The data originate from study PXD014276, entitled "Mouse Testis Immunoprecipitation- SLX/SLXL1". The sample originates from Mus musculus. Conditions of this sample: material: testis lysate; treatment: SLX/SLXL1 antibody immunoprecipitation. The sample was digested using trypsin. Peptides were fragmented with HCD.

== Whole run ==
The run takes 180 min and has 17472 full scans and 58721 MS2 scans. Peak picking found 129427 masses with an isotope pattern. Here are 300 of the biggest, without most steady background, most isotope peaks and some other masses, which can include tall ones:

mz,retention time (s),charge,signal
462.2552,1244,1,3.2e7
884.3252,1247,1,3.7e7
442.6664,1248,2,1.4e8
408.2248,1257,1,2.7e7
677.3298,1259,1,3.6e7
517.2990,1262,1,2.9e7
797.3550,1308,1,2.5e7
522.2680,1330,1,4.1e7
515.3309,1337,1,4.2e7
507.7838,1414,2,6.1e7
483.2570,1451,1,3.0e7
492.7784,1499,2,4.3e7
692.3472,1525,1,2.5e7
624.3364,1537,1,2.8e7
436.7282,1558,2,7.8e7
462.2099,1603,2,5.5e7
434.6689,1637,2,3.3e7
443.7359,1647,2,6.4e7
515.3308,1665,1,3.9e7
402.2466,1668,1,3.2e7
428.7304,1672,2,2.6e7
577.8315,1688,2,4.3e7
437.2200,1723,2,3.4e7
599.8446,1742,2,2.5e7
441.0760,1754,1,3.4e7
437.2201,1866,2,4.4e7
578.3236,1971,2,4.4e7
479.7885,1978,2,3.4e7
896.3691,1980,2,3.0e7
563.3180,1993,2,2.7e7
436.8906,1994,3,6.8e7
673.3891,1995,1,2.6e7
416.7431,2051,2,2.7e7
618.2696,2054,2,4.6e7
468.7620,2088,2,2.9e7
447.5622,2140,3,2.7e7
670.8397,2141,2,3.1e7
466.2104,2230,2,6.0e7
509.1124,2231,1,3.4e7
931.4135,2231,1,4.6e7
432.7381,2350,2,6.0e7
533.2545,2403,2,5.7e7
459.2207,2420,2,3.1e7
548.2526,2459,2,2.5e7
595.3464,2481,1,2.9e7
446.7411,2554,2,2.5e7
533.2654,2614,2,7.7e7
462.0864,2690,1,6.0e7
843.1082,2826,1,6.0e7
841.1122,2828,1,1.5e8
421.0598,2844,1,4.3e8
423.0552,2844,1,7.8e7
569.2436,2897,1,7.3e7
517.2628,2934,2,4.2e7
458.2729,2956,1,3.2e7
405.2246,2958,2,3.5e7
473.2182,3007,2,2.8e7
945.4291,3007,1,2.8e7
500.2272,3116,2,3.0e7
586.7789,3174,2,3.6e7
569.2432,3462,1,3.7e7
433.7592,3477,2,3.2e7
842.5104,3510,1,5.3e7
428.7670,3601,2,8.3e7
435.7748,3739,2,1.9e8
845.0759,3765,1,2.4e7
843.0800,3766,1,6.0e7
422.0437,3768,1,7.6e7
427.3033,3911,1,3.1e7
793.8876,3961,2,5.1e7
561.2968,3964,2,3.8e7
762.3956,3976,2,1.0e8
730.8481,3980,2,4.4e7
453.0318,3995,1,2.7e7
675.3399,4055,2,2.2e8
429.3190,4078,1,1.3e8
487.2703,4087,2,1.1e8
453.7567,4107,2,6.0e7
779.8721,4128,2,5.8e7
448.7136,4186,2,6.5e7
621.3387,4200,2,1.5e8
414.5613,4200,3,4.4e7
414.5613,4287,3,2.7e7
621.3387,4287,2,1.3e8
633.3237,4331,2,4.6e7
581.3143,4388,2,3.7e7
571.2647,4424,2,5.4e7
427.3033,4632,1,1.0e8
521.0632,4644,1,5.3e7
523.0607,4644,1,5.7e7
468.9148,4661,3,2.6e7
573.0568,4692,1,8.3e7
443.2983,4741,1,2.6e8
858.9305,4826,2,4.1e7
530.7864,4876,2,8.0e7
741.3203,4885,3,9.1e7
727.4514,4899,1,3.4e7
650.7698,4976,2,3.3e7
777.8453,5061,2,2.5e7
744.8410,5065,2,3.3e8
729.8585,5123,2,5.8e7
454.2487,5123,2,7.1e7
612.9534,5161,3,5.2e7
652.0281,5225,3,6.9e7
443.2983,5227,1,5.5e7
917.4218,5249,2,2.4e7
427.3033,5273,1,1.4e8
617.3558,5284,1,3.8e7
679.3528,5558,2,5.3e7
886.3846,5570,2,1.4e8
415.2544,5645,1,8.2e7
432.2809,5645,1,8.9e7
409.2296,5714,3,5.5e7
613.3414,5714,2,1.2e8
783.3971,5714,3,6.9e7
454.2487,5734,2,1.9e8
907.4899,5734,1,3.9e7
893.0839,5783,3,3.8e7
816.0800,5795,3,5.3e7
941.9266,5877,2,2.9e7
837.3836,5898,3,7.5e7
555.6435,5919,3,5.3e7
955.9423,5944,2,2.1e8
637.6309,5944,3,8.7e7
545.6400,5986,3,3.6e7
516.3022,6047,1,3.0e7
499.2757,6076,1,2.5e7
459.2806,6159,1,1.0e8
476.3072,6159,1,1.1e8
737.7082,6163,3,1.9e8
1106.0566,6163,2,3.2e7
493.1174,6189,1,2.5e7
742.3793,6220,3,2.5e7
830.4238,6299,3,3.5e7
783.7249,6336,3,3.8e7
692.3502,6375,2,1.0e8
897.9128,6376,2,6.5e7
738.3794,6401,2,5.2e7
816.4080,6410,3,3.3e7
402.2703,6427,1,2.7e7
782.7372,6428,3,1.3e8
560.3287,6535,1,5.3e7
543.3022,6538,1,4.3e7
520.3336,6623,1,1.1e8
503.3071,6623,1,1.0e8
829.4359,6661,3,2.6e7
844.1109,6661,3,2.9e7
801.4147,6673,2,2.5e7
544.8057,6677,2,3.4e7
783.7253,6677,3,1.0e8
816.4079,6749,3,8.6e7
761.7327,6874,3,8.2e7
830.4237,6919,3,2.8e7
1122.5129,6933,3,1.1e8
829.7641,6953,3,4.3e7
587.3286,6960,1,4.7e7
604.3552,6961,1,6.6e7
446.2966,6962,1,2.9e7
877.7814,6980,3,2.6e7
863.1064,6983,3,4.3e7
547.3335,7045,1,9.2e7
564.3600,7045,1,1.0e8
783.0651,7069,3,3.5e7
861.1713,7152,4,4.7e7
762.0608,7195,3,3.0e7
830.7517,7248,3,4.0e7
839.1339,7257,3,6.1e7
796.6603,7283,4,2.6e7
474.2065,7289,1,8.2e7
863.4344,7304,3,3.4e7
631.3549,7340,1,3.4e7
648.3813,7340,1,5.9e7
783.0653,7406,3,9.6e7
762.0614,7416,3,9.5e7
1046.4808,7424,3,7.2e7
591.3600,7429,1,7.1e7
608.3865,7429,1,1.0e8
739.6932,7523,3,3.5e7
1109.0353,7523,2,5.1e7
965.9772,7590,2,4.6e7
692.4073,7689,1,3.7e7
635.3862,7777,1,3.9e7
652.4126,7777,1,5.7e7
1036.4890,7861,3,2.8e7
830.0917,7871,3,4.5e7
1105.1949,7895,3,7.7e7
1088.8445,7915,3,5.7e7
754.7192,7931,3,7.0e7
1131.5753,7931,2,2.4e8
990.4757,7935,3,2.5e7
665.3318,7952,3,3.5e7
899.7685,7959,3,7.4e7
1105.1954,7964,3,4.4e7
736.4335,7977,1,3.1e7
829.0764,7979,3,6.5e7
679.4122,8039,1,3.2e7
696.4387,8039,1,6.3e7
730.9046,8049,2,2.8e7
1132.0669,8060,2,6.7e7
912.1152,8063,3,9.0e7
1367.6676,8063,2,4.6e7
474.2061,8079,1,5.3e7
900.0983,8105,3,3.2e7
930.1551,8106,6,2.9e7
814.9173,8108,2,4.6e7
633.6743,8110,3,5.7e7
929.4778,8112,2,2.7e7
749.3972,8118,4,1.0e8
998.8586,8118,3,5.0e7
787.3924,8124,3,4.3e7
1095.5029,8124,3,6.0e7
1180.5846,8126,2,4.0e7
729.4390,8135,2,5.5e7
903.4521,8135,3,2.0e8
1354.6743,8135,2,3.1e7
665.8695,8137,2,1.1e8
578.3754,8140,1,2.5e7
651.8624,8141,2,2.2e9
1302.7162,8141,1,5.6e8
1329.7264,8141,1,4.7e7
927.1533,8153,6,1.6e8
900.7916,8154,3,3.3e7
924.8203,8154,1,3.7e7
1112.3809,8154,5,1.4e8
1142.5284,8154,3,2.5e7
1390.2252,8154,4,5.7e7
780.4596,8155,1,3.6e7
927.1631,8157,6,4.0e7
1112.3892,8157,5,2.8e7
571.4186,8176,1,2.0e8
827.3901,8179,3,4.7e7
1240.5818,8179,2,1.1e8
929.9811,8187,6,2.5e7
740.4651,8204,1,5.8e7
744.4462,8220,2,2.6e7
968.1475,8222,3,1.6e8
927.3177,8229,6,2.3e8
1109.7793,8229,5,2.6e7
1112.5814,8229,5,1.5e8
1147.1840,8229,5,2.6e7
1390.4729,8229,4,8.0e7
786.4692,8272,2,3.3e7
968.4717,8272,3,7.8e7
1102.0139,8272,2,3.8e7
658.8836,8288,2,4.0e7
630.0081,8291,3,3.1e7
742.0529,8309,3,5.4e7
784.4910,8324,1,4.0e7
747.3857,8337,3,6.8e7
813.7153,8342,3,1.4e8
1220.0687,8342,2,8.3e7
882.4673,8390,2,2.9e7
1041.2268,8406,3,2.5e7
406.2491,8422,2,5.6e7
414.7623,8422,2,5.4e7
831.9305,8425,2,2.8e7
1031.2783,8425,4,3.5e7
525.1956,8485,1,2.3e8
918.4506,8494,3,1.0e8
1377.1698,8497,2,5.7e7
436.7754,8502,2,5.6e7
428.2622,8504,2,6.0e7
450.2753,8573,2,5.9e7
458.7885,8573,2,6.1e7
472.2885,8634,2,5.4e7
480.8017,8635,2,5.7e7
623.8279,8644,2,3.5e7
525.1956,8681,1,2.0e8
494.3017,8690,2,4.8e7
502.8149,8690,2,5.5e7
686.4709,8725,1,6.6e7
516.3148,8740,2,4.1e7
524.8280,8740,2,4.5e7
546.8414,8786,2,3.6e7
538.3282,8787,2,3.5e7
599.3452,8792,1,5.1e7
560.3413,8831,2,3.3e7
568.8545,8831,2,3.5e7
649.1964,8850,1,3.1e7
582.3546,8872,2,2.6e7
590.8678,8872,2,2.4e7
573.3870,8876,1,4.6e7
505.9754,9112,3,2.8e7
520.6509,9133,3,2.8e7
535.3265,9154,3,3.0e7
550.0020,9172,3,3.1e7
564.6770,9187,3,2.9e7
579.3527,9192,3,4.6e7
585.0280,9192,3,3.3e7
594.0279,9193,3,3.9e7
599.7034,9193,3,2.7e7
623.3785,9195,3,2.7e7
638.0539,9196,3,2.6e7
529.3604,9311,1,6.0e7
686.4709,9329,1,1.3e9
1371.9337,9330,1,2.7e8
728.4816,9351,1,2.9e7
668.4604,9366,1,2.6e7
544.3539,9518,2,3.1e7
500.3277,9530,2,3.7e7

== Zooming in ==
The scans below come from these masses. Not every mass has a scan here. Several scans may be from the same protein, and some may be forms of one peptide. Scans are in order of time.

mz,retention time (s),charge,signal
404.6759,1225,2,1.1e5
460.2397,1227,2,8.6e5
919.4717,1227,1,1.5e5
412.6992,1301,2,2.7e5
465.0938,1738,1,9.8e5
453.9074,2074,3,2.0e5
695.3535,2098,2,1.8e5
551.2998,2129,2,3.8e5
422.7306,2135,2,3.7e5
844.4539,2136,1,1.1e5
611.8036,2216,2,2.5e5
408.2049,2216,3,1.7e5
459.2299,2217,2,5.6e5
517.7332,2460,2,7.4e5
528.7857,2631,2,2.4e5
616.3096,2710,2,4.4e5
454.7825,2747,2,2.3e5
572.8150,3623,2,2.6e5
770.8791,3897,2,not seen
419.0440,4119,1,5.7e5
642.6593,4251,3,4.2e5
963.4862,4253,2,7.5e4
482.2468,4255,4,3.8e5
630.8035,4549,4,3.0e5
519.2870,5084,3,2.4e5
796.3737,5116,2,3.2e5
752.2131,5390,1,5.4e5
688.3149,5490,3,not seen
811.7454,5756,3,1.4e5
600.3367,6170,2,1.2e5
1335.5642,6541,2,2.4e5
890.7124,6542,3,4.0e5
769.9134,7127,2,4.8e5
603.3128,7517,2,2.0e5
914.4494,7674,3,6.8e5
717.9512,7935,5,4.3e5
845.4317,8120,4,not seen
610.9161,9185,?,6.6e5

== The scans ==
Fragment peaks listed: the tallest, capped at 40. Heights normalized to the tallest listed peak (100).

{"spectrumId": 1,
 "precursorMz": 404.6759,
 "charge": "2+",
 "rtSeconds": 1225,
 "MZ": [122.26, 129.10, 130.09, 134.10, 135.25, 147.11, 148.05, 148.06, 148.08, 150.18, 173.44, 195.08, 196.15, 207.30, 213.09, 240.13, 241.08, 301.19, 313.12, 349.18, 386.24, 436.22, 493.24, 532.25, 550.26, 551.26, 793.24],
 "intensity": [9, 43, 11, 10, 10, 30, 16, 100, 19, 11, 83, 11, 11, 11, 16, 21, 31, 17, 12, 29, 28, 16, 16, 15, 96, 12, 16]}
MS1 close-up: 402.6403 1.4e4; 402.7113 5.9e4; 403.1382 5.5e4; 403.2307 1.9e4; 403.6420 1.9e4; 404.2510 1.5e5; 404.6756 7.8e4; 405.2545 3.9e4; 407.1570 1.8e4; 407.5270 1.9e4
Interpretation: EEGGSSSR [confident, 99%]
Assignments: y3+ at 349.18 | y4+ at 436.22 | y5+ at 493.24 | y6+ at 550.26 | y6-H2O+ at 532.25 | b2-H2O+ at 241.08

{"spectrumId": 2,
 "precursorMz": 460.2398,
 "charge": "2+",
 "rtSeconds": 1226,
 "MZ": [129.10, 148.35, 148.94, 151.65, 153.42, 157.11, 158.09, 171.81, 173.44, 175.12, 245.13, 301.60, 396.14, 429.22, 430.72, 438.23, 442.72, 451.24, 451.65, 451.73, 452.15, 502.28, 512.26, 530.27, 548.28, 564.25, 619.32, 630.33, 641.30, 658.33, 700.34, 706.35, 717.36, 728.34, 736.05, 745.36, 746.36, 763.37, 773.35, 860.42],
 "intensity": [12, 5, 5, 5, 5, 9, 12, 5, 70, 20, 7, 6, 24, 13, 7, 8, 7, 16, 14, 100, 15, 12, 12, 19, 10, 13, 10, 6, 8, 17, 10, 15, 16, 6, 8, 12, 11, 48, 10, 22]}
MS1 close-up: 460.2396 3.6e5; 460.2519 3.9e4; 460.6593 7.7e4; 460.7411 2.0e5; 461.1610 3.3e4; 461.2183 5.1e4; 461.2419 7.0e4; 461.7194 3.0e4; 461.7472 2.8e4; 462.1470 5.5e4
Interpretation: RGSAGTQSR [confident, 99%]
Assignments: y1+ at 175.12 | y5+ at 548.28 | y6+ at 619.32 | y7+ at 706.35 | y8+ at 763.37 | b5+ at 429.22 | b6+ at 530.27 | b7+ at 658.33 | b8+ at 745.36 | y1-H2O+ at 157.11 | y1-NH3+ at 158.09 | y2-NH3+ at 245.13 | y8-NH3+ at 746.36 | b6-H2O+ at 512.26 | b7-NH3+ at 641.30 | b8-NH3+ at 728.34 | a6+ at 502.28 | a7+ at 630.33 | a8+ at 717.36 | precursor-H2O++ at 451.24 | precursor-NH3++ at 451.73

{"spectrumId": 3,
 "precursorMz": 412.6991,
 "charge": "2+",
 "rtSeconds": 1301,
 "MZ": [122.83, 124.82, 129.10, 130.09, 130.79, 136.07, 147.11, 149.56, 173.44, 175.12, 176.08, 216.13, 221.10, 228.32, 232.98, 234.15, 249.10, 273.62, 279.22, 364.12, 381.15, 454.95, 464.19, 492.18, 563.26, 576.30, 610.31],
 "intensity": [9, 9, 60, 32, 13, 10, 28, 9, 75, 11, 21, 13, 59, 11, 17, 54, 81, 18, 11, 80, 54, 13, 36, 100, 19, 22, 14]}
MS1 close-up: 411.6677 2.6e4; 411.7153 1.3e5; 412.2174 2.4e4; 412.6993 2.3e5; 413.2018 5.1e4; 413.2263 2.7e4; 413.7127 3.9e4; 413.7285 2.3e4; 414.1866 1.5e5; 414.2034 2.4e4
Interpretation: [-17.0265]-QHDQVSK [confident, 99%]
Assignments: y1+ at 147.11 | y2+ at 234.15 | y5+ at 576.30 | b2+ at 249.10 | b3+ at 364.12 | b4+ at 492.18 | y1-H2O+ at 129.10 | y1-NH3+ at 130.09 | y2-H2O+ at 216.13 | a2+ at 221.10 | a4+ at 464.19 | internal HDQ at 381.15

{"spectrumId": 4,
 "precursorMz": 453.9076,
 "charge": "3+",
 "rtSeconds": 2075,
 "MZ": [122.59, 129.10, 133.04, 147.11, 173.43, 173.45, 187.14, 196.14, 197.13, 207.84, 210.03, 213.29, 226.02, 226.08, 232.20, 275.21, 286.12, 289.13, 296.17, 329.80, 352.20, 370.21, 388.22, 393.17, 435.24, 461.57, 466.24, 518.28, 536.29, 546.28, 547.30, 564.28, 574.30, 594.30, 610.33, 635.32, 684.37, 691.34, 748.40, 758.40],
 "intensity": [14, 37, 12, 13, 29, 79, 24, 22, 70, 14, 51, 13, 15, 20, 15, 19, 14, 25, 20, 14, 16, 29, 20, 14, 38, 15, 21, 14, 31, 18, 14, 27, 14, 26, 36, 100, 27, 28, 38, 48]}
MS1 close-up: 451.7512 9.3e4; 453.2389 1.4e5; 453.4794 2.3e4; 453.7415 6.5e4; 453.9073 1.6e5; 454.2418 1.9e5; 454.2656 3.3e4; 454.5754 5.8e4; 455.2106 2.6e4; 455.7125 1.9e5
Interpretation: QLQNQLAEC[+57.0215]KK [confident, 99%]
Assignments: y1+ at 147.11 | y2+ at 275.21 | y3+ at 435.24 | y4+ at 564.28 | y5+ at 635.32 | y6+ at 748.40 | b3+ at 370.21 | y1-H2O+ at 129.10 | y4-H2O+ at 546.28 | b3-H2O+ at 352.20 | b4-H2O+ at 466.24 | b5-H2O+ at 594.30 | imm. C(cam) at 133.04

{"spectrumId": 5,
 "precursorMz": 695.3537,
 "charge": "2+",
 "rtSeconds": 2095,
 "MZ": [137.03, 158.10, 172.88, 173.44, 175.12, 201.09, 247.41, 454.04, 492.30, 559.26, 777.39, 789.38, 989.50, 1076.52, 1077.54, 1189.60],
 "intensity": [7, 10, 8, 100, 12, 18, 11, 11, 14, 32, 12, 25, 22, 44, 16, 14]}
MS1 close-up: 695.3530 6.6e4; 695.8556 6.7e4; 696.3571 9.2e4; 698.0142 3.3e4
Interpretation: AEISSIQENKDR [fairly confident, 90%]
Assignments: y1+ at 175.12 | y6+ at 789.38 | y8+ at 989.50 | y9+ at 1076.52 | y10+ at 1189.60 | b2+ at 201.09

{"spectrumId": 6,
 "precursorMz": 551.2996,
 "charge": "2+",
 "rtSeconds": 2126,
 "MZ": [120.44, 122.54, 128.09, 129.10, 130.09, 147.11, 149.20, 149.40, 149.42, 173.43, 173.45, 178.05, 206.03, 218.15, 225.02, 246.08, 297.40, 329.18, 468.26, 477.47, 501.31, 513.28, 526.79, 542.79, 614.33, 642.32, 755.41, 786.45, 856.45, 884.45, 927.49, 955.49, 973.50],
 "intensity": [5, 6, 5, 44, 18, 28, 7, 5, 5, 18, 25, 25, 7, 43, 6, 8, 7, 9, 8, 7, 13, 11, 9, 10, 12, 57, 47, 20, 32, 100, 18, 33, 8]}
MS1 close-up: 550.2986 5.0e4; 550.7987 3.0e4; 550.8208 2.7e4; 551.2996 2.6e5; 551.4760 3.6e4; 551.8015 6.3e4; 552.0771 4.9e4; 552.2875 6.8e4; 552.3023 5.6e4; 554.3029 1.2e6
Interpretation: RLNEELEAK [confident, 99%]
Assignments: y1+ at 147.11 | y2+ at 218.15 | b4+ at 513.28 | b5+ at 642.32 | b6+ at 755.41 | b7+ at 884.45 | b8+ at 955.49 | y1-H2O+ at 129.10 | y1-NH3+ at 130.09 | y3-H2O+ at 329.18 | a7+ at 856.45 | a8+ at 927.49 | precursor-NH3++ at 542.79

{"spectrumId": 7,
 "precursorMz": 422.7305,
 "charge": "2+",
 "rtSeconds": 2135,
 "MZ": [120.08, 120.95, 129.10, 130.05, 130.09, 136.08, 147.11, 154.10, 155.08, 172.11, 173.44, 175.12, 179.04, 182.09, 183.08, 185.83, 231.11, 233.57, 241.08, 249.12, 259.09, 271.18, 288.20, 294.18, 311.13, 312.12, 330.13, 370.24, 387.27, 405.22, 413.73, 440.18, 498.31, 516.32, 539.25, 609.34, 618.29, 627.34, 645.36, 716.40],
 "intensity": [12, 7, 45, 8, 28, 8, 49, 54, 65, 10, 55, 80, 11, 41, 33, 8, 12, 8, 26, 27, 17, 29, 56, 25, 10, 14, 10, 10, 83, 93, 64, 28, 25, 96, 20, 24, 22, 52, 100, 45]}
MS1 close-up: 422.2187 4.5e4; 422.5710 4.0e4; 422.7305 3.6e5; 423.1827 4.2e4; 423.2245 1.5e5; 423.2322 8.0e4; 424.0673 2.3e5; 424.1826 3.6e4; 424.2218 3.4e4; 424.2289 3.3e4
Interpretation: QAEEVIR [confident, 99%]
Assignments: y1+ at 175.12 | y2+ at 288.20 | y3+ at 387.27 | y4+ at 516.32 | y5+ at 645.36 | y6+ at 716.40 | y2-NH3+ at 271.18 | y3-NH3+ at 370.24 | y4-H2O+ at 498.31 | y5-H2O+ at 627.34 | b2-H2O+ at 182.09 | b2-NH3+ at 183.08 | b3-H2O+ at 311.13 | b3-NH3+ at 312.12 | b4-H2O+ at 440.18 | b5-H2O+ at 539.25 | a2+ at 172.11 | precursor-H2O++ at 413.73 | internal EE-H2O at 241.08 | internal EE at 259.09 | internal AEE at 330.13

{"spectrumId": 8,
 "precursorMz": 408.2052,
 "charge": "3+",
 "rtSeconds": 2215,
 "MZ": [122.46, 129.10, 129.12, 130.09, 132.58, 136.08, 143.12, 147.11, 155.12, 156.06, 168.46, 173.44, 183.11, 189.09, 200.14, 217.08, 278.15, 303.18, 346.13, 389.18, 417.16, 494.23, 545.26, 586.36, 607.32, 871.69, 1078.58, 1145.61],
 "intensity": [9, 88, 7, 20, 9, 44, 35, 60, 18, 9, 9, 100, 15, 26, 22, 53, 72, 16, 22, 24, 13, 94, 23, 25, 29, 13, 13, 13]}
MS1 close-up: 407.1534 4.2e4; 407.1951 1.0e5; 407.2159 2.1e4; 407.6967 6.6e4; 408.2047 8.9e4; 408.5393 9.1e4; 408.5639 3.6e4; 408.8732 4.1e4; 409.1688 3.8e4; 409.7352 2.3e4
Interpretation: AKSEEALSEMK [confident, 99%]
Assignments: y1+ at 147.11 | y2+ at 278.15 | y4+ at 494.23 | y5+ at 607.32 | b2+ at 200.14 | b5+ at 545.26 | y1-H2O+ at 129.10 | y1-NH3+ at 130.09 | y3-H2O+ at 389.18 | b2-NH3+ at 183.11 | internal SE-CO at 189.09 | internal SE at 217.08 | internal SEE at 346.13

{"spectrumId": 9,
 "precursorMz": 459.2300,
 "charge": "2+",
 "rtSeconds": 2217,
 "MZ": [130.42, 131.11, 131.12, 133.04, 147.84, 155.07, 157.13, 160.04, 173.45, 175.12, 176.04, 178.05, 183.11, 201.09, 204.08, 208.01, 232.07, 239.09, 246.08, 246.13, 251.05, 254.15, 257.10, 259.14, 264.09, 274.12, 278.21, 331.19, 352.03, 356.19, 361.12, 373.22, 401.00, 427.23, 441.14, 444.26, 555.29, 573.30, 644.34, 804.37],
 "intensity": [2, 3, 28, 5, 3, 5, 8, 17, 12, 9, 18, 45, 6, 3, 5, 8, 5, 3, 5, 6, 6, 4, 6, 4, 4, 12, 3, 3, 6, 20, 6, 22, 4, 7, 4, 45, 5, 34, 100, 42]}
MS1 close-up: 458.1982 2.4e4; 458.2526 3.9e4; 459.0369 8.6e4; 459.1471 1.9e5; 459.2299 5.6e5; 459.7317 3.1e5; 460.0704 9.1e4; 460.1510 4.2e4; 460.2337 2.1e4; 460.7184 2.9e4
Interpretation: LC[+57.0215]AEAPTR [confident, 99%]
Assignments: y1+ at 175.12 | y3+ at 373.22 | y4+ at 444.26 | y5+ at 573.30 | y6+ at 644.34 | y7+ at 804.37 | b2+ at 274.12 | y2-NH3+ at 259.14 | y3-NH3+ at 356.19 | y4-NH3+ at 427.23 | y5-H2O+ at 555.29 | a2+ at 246.13 | internal AE at 201.09 | internal C[+57.0215]A-CO at 204.08 | internal C[+57.0215]A at 232.07 | internal C[+57.0215]AE at 361.12 | imm. C(cam) at 133.04

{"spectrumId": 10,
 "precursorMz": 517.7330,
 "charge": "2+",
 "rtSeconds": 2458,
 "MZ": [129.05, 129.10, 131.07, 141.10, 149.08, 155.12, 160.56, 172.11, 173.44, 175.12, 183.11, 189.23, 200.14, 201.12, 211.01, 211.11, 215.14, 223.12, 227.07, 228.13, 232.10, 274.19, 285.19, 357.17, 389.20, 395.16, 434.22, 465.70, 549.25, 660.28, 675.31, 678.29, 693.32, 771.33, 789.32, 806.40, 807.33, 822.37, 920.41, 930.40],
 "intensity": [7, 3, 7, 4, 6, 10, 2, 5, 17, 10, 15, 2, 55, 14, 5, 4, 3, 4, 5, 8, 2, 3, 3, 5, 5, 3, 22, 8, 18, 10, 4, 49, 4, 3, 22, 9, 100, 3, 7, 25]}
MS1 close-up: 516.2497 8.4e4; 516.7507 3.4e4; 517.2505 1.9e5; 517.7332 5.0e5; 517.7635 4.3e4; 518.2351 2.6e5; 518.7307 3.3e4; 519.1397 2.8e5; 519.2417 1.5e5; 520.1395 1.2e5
Interpretation: NLEEDC[+57.0215]VR [confident, 99%]
Assignments: y1+ at 175.12 | y2+ at 274.19 | y3+ at 434.22 | y4+ at 549.25 | y5+ at 678.29 | y6+ at 807.33 | y7+ at 920.41 | b2+ at 228.13 | b3+ at 357.17 | y5-H2O+ at 660.28 | y6-H2O+ at 789.32 | y6-H2O++ at 395.16 | b2-NH3+ at 211.11 | a2+ at 200.14

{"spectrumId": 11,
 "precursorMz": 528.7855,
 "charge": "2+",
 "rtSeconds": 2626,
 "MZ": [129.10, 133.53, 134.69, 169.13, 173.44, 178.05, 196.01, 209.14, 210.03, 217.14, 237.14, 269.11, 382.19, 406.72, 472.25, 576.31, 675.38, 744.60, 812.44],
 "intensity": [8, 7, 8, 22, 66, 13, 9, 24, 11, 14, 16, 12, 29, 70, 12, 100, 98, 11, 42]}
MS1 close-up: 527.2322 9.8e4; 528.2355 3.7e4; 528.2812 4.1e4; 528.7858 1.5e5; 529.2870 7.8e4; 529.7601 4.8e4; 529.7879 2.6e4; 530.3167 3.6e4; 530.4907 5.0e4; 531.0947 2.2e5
Interpretation: LMHVSNLSR [confident, 99%]
Assignments: y5+ at 576.31 | y6+ at 675.38 | y7+ at 812.44 | y7++ at 406.72 | y8++ at 472.25 | b3+ at 382.19 | a2+ at 217.14 | internal HV-CO at 209.14 | internal HV at 237.14 | internal MH at 269.11

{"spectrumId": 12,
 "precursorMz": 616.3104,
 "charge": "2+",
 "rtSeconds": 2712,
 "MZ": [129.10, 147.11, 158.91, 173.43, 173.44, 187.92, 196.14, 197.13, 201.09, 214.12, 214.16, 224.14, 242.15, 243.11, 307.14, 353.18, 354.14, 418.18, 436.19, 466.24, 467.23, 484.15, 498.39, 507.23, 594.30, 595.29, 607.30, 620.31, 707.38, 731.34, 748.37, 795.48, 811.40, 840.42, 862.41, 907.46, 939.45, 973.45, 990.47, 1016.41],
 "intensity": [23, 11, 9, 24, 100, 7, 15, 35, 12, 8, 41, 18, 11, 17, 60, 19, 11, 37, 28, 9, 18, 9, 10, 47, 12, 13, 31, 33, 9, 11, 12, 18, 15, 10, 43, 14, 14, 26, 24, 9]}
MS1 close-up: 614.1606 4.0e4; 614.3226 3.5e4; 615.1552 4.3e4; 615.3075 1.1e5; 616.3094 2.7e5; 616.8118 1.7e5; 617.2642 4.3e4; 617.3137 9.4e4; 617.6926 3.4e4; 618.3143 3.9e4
Compared with scan 4, this peptide measures about 128.09 Da lighter. The peaks in common include scan 4's y1+. Shifted by that mass: scan 4's y3+ to 307.14 (y2+ here), y4+ to 436.19 (y3+ here), y5+ to 507.23 (y4+ here), y6+ to 620.31 (y5+ here).
Interpretation: QLQNQLAEC[+57.0215]K [confident, 99%]
Assignments: y1+ at 147.11 | y2+ at 307.14 | y3+ at 436.19 | y4+ at 507.23 | y5+ at 620.31 | y6+ at 748.37 | y7+ at 862.41 | y8+ at 990.47 | b2+ at 242.15 | y1-H2O+ at 129.10 | y3-H2O+ at 418.18 | y6-NH3+ at 731.34 | y8-NH3+ at 973.45 | b2-H2O+ at 224.14 | b3-NH3+ at 353.18 | b4-H2O+ at 466.24 | b4-NH3+ at 467.23 | b5-H2O+ at 594.30 | b5-NH3+ at 595.29 | b6-H2O+ at 707.38 | b8-H2O+ at 907.46 | a2+ at 214.16 | precursor-H2O++ at 607.30 | internal AE at 201.09 | internal QN at 243.11

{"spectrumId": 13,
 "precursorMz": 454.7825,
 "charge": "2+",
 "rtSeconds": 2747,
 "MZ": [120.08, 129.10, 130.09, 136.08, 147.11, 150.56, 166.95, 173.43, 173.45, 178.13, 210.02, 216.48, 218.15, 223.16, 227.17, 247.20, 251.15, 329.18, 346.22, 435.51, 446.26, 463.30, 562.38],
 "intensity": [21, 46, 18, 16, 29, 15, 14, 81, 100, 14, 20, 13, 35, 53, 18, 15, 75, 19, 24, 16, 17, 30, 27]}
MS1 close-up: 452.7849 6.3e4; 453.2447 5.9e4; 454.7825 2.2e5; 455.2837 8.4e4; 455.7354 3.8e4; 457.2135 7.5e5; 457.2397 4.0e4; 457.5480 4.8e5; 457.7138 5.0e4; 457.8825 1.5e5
Interpretation: HLLVVEAK [confident, 99%]
Assignments: y1+ at 147.11 | y2+ at 218.15 | y4+ at 446.26 | b2+ at 251.15 | b4+ at 463.30 | b5+ at 562.38 | y1-H2O+ at 129.10 | y1-NH3+ at 130.09 | y3-H2O+ at 329.18 | b3-H2O+ at 346.22 | a2+ at 223.16 | internal LL at 227.17

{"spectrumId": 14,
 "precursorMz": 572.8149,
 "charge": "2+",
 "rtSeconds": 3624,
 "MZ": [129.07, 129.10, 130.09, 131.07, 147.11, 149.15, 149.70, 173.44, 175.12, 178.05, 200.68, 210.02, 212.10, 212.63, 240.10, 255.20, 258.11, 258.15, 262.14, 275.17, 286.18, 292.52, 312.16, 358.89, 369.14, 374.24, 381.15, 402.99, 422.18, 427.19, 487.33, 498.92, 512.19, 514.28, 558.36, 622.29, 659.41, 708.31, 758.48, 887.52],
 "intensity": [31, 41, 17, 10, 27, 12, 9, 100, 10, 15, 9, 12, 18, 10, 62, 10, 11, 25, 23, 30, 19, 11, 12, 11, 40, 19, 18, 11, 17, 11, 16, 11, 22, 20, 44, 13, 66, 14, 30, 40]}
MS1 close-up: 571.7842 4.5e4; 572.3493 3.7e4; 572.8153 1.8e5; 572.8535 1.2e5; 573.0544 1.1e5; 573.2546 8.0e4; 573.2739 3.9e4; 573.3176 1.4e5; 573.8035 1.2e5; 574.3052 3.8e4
Interpretation: EQEVTALVQK [confident, 99%]
Assignments: y1+ at 147.11 | y2+ at 275.17 | y3+ at 374.24 | y4+ at 487.33 | y5+ at 558.36 | y6+ at 659.41 | y7+ at 758.48 | y8+ at 887.52 | b2+ at 258.11 | y1-H2O+ at 129.10 | y1-NH3+ at 130.09 | y2-NH3+ at 258.15 | b2-H2O+ at 240.10 | b3-H2O+ at 369.14 | internal TAL at 286.18

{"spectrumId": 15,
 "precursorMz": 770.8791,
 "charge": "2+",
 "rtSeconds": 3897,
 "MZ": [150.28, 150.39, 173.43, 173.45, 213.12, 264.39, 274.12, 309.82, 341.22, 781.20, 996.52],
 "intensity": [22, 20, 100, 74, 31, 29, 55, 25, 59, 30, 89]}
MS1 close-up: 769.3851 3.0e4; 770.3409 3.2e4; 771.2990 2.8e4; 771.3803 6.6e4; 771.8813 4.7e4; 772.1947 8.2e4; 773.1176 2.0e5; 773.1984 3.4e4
Interpretation: LC[+57.0215]AEAPTPVC[+57.0215]TPPK [tentative, 60%]
Assignments: y3+ at 341.22 | y9+ at 996.52 | b2+ at 274.12

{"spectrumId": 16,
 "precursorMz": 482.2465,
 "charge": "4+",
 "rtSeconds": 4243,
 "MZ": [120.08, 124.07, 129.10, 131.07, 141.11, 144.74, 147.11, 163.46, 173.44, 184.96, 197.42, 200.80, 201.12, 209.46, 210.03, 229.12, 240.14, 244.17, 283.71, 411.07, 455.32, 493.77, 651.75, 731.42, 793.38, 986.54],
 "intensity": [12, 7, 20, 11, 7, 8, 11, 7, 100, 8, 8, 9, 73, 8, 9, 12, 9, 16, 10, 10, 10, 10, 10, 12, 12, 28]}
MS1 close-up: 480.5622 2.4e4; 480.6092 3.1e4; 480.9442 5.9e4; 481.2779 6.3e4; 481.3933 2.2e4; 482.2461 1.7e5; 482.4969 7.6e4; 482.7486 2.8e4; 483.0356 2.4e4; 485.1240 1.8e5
Interpretation: DLLSSEGTHPWTETKPK [fairly confident, 90%]
Assignments: y1+ at 147.11 | y2+ at 244.17 | y8+ at 986.54 | y8++ at 493.77 | b2+ at 229.12 | y1-H2O+ at 129.10 | a2+ at 201.12

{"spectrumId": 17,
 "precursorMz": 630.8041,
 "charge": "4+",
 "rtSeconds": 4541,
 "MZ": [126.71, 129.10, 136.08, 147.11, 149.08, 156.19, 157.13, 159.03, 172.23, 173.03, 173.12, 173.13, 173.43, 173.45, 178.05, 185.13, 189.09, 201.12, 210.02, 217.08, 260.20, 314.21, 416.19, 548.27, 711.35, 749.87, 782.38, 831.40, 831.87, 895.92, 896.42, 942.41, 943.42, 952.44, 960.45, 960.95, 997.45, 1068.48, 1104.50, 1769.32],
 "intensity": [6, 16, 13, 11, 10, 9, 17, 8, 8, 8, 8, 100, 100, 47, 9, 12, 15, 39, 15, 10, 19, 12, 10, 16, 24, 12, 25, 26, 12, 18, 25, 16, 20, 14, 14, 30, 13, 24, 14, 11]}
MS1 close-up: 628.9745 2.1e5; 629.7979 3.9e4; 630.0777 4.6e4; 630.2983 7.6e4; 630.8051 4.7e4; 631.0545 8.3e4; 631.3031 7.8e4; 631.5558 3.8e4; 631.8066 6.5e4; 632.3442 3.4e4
Interpretation: SLIASEEEYSTKEDKYEEEIK [fairly confident, 90%]
Assignments: y1+ at 147.11 | y2+ at 260.20 | y12++ at 749.87 | y13++ at 831.40 | y14++ at 895.92 | y15++ at 960.45 | y17++ at 1068.48 | b2+ at 201.12 | b3+ at 314.21 | y1-H2O+ at 129.10 | a2+ at 173.13 | imm. Y at 136.08 | y14++ M+1 at 896.42 | y15++ M+1 at 960.95

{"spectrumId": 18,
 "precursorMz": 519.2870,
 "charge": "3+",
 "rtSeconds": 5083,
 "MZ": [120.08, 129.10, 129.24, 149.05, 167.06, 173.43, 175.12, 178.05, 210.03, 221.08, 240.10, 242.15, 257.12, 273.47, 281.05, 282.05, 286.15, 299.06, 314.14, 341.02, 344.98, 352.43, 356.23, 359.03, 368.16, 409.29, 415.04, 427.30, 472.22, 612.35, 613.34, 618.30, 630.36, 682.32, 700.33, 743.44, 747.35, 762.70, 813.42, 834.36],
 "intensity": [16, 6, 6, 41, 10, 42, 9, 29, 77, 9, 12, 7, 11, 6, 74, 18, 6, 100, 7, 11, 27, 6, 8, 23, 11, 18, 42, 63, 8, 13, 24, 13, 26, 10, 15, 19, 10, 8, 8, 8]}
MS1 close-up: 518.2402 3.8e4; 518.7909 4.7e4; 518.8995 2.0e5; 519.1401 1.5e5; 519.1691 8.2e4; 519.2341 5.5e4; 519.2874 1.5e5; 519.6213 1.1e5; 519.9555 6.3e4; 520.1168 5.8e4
Interpretation: QSQQLDLLQQQVK [fairly confident, 90%]
Assignments: y5+ at 630.36 | y6+ at 743.44 | b4+ at 472.22 | b6+ at 700.33 | b7+ at 813.42 | y1-H2O+ at 129.10 | y3-H2O+ at 356.23 | y5-NH3+ at 613.34 | b6-H2O+ at 682.32

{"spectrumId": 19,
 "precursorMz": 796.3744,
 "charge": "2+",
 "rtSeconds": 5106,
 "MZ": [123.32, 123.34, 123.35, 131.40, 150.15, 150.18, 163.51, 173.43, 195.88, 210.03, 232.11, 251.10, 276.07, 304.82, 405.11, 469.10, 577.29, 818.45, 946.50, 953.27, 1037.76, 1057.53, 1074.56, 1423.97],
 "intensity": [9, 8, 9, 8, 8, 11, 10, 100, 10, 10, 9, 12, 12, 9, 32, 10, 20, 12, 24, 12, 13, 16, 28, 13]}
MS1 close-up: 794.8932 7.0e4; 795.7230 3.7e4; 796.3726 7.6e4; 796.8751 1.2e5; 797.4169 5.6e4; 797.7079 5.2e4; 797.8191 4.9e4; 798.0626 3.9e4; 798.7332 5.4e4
Interpretation: C[+57.0215]DELQQQLSSVER [confident, 99%]
Assignments: y5+ at 577.29 | y7+ at 818.45 | y8+ at 946.50 | y9+ at 1074.56 | b2+ at 276.07 | b3+ at 405.11 | y9-NH3+ at 1057.53

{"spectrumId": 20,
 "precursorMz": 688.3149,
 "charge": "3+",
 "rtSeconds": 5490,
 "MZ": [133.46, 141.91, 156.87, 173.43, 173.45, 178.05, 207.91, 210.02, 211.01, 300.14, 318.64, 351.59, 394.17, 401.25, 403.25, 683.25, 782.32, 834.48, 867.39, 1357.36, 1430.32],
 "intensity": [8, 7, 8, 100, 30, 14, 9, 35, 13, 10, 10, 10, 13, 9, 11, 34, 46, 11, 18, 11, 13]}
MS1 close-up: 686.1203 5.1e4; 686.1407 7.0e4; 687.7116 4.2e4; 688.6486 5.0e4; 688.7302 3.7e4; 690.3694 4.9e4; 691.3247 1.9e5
Interpretation: LHVMQEELDSVVC[+57.0215]EC[+57.0215]SK [fairly confident, 90%]
Assignments: y3+ at 394.17 | y5+ at 683.25 | y6+ at 782.32 | b7+ at 867.39

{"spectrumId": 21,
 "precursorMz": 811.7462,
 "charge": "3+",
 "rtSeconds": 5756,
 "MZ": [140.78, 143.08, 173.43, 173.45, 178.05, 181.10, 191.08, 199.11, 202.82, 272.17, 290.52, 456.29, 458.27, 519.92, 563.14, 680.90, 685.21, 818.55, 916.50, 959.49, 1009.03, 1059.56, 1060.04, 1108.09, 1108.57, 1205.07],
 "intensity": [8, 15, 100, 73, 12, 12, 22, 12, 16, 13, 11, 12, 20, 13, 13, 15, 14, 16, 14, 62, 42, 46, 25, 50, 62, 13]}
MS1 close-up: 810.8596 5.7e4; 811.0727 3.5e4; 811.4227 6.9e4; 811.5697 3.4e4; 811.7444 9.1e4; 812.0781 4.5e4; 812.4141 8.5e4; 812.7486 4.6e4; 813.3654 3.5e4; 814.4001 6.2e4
Interpretation: SMPTVSLRPQSFNTDSQVSVPR [fairly confident, 90%]
Assignments: y2+ at 272.17 | y4+ at 458.27 | y17++ at 959.49 | y18++ at 1009.03 | y19++ at 1059.56 | y20++ at 1108.09 | a2+ at 191.08

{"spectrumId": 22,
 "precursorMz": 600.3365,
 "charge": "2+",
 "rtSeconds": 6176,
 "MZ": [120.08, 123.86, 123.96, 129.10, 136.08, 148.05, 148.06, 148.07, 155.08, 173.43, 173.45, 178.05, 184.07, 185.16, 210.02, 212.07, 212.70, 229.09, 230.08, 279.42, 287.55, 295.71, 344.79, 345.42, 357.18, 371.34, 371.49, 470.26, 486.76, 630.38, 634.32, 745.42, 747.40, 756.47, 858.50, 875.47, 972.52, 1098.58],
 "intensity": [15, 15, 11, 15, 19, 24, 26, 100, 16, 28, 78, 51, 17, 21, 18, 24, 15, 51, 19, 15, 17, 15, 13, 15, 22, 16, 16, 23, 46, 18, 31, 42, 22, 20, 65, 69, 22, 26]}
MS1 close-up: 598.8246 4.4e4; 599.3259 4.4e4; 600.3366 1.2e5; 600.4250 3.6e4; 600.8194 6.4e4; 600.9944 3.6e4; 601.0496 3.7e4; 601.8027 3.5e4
Interpretation: NNLLDIQLEK [fairly confident, 90%]
Assignments: y5+ at 630.38 | y6+ at 745.42 | y7+ at 858.50 | b2+ at 229.09 | y1-H2O+ at 129.10 | b2-NH3+ at 212.07

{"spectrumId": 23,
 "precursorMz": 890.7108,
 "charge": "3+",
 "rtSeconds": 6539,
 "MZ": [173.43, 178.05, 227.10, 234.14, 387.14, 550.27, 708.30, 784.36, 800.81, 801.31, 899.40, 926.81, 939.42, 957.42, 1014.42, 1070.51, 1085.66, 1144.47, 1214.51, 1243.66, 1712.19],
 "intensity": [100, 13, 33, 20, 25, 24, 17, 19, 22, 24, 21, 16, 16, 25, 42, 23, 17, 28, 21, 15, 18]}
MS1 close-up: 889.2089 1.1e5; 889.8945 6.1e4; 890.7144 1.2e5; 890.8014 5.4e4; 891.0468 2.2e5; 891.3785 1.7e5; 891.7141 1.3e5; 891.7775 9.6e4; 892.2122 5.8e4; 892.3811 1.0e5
Interpretation: IEGQLDEDGLPEC[+57.0215]AEDDSFC[+57.0215]GVSK [fairly confident, 90%]
Assignments: y2+ at 234.14 | y5+ at 550.27 | y7+ at 784.36 | y8+ at 899.40 | y9+ at 1014.42 | y11+ at 1214.51 | y14++ at 800.81 | b9+ at 957.42 | b10+ at 1070.51 | b9-H2O+ at 939.42 | internal PE at 227.10 | internal PEC[+57.0215] at 387.14 | y14++ M+1 at 801.31

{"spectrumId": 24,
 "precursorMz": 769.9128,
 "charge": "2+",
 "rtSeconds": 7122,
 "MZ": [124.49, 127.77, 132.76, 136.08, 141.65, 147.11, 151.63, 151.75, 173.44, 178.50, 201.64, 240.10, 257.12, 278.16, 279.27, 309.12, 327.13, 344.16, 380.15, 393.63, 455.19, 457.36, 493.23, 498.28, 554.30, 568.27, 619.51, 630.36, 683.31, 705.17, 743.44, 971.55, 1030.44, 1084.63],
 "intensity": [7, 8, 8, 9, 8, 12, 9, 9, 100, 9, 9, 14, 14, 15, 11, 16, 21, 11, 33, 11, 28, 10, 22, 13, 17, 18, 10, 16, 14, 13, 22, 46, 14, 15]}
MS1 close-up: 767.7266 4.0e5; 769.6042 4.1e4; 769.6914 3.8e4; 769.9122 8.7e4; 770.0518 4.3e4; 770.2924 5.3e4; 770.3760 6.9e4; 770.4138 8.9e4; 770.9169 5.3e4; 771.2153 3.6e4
Relative to scan 18, the neutral mass is about 17.03 Da lighter. Recurring here: that scan's y5+ and y6+. Shifted by that mass: scan 18's b4+ to 455.19, b6+ to 683.31.
Interpretation: [-17.0265]-QSQQLDLLQQQVK [confident, 99%]
Assignments: y1+ at 147.11 | y5+ at 630.36 | y6+ at 743.44 | y8+ at 971.55 | y9+ at 1084.63 | b3+ at 327.13 | b4+ at 455.19 | b5+ at 568.27 | b6+ at 683.31 | b3-H2O+ at 309.12 | internal SQQ at 344.16

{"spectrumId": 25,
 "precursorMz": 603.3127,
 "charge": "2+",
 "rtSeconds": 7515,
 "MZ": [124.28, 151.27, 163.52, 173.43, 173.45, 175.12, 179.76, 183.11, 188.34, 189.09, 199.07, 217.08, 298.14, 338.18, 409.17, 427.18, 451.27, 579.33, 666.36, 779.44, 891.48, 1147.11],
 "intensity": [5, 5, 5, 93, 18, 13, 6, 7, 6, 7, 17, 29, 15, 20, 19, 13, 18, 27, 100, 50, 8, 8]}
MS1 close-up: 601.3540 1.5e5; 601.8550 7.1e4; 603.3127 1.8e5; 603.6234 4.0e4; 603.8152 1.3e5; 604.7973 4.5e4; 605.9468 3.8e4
Interpretation: [-17.0265]-QVSELSQLYR [confident, 99%]
Assignments: y1+ at 175.12 | y2+ at 338.18 | y3+ at 451.27 | y4+ at 579.33 | y5+ at 666.36 | y6+ at 779.44 | b3+ at 298.14 | b4+ at 427.18 | b4-H2O+ at 409.17 | a2+ at 183.11 | internal SE-CO at 189.09 | internal SE-H2O at 199.07 | internal SE at 217.08

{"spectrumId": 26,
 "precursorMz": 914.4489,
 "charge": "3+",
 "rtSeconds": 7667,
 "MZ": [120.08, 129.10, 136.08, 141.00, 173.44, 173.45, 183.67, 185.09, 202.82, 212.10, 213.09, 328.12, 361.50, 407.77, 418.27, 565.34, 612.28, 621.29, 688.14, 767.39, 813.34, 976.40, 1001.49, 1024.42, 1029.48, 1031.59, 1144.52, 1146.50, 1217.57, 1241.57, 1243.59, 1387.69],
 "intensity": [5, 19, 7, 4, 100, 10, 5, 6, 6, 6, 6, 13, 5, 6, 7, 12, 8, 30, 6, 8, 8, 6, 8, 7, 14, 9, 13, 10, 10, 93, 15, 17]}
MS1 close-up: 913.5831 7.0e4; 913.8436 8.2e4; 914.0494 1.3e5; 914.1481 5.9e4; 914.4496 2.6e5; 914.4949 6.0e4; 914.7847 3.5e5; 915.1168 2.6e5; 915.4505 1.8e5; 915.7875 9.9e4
Interpretation: LKYPDAQTANDVAIPDDFSDFSLAK [fairly confident, 90%]
Assignments: y4+ at 418.27 | y5+ at 565.34 | y7+ at 767.39 | y9+ at 1029.48 | y10+ at 1144.52 | y11+ at 1241.57 | y11++ at 621.29 | b11+ at 1217.57 | b13+ at 1387.69 | y1-H2O+ at 129.10 | y11-H2O++ at 612.28 | internal PD-CO at 185.09 | internal PD at 213.09 | internal PDD at 328.12 | imm. F at 120.08 | imm. Y at 136.08

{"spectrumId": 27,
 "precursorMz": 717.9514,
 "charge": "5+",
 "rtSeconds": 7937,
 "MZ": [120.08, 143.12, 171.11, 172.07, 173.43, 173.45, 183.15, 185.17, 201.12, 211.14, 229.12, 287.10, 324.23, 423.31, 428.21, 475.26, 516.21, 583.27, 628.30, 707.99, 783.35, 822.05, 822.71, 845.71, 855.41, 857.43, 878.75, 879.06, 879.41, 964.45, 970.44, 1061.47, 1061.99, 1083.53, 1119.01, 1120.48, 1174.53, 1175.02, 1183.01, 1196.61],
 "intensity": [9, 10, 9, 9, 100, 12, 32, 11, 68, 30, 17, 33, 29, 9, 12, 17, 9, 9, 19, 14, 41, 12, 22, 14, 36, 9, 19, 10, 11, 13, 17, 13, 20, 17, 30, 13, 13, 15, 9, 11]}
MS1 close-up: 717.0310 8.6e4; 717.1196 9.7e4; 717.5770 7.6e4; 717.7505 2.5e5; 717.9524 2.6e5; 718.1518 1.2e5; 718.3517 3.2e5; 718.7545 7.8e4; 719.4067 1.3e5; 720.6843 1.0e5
Interpretation: DLDGNIPLLVAVQN[+0.9840]GHSEAC[+57.0215]HFLLDHGADVNSR via the M+1 peak [fairly confident, 90%]
Assignments: y4+ at 475.26 | y8+ at 855.41 | y8++ at 428.21 | y9+ at 970.44 | y10+ at 1083.53 | y11+ at 1196.61 | y17++ at 964.45 | y19++ at 1061.47 | y19+++ at 707.99 | y20++ at 1119.01 | y21++ at 1183.01 | y22+++ at 822.05 | y23+++ at 845.71 | y24+++ at 878.75 | b2+ at 229.12 | b6+ at 628.30 | y21-NH3++ at 1174.53 | a2+ at 201.12 | internal VA-CO at 143.12 | internal VA at 171.11 | internal GN at 172.07 | internal IP-CO at 183.15 | internal IP at 211.14 | internal DGN at 287.10 | internal IPL at 324.23 | internal AC[+57.0215]HF at 516.21 | imm. F at 120.08

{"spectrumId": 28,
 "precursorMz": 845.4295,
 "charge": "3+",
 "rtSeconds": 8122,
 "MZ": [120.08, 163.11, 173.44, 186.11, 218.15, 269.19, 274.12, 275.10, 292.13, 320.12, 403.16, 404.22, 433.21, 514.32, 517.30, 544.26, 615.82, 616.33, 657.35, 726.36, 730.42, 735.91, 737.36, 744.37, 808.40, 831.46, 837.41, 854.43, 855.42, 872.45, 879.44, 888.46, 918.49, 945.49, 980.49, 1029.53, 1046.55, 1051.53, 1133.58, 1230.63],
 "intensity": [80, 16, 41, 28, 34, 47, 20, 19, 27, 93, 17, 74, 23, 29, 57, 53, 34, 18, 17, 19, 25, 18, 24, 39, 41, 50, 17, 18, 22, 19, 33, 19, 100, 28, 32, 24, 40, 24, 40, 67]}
Interpretation: no confident match

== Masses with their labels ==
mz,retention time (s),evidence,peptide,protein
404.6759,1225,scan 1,EEGGSSSR,Tex9
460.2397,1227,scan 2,RGSAGTQSR,Tex9
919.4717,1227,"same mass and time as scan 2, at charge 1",RGSAGTQSR,Tex9
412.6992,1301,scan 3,[-17.0265]-QHDQVSK,Rai14
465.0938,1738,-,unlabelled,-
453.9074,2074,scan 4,QLQNQLAEC[+57.0215]KK,Rai14
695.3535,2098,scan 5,AEISSIQENKDR,Rai14
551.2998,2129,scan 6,RLNEELEAK,Tex9
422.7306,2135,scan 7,QAEEVIR,Tex9 (or a close relative)
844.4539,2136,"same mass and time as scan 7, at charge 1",QAEEVIR,Tex9 (or a close relative)
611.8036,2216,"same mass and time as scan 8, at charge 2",AKSEEALSEMK,Rai14
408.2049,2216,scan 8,AKSEEALSEMK,Rai14
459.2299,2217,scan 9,LC[+57.0215]AEAPTR,Expressed sequence BB014433 (Q8C5R5)
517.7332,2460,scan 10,NLEEDC[+57.0215]VR,Tex9
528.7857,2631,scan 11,LMHVSNLSR,Rai14
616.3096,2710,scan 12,QLQNQLAEC[+57.0215]K,Rai14
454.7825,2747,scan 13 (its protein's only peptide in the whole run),HLLVVEAK,Cep120 (rests on one peptide)
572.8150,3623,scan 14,EQEVTALVQK,Rai14
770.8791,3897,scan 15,LC[+57.0215]AEAPTPVC[+57.0215]TPPK (uncertain),"Expressed sequence BB014433 (Q8C5R5), if the peptide is right"
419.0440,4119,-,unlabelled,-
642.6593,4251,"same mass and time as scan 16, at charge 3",DLLSSEGTHPWTETKPK,Tex9
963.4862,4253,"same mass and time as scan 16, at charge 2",DLLSSEGTHPWTETKPK,Tex9
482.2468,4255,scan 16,DLLSSEGTHPWTETKPK,Tex9
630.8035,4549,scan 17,SLIASEEEYSTKEDKYEEEIK,a variant or close relative of Tpm1
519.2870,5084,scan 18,QSQQLDLLQQQVK,Rai14
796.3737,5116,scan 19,C[+57.0215]DELQQQLSSVER,Tex9
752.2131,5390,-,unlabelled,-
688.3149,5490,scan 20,LHVMQEELDSVVC[+57.0215]EC[+57.0215]SK,Tex9
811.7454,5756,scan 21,SMPTVSLRPQSFNTDSQVSVPR,Expressed sequence BB014433 (Q8C5R5)
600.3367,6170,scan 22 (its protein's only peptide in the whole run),NNLLDIQLEK,Ccdc152 (rests on one peptide)
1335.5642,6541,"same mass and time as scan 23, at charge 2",IEGQLDEDGLPEC[+57.0215]AEDDSFC[+57.0215]GVSK,Tex9
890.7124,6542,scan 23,IEGQLDEDGLPEC[+57.0215]AEDDSFC[+57.0215]GVSK,Tex9
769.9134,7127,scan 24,[-17.0265]-QSQQLDLLQQQVK,Rai14
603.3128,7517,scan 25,[-17.0265]-QVSELSQLYR,Rai14
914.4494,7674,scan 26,LKYPDAQTANDVAIPDDFSDFSLAK,Tex9
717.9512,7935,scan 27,DLDGNIPLLVAVQN[+0.9840]GHSEAC[+57.0215]HFLLDHGADVNSR via the M+1 peak,Rai14
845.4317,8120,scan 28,unlabelled,-
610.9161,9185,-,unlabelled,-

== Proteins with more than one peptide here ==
- Scans 1, 2, 6, 7, 10, 16, 19, 20, 23 and 26: 10 peptides of Testis-expressed protein 9 (Tex9, Q9D845). These scans cover residues 11-19, 37-45, 52-58, 77-101, 130-154, 159-182, 197-213, 227-234 and 260-272 of its 387 residues. 1 of the peptides could also come from a close relative.
- Scans 3, 4, 5, 8, 11, 12, 14, 18, 24, 25 and 27: 10 peptides of Ankycorbin (Rai14, Q9EP71). These scans cover residues 149-181, 255-261, 314-325, 644-653, 683-702, 845-854 and 913-936 of its 979 residues.
- Scans 9 and 21: 2 peptides of Expressed sequence BB014433 (BB014433, Q8C5R5). These scans cover residues 6-27 and 201-208 of its 389 residues. Scan 15 may belong here too.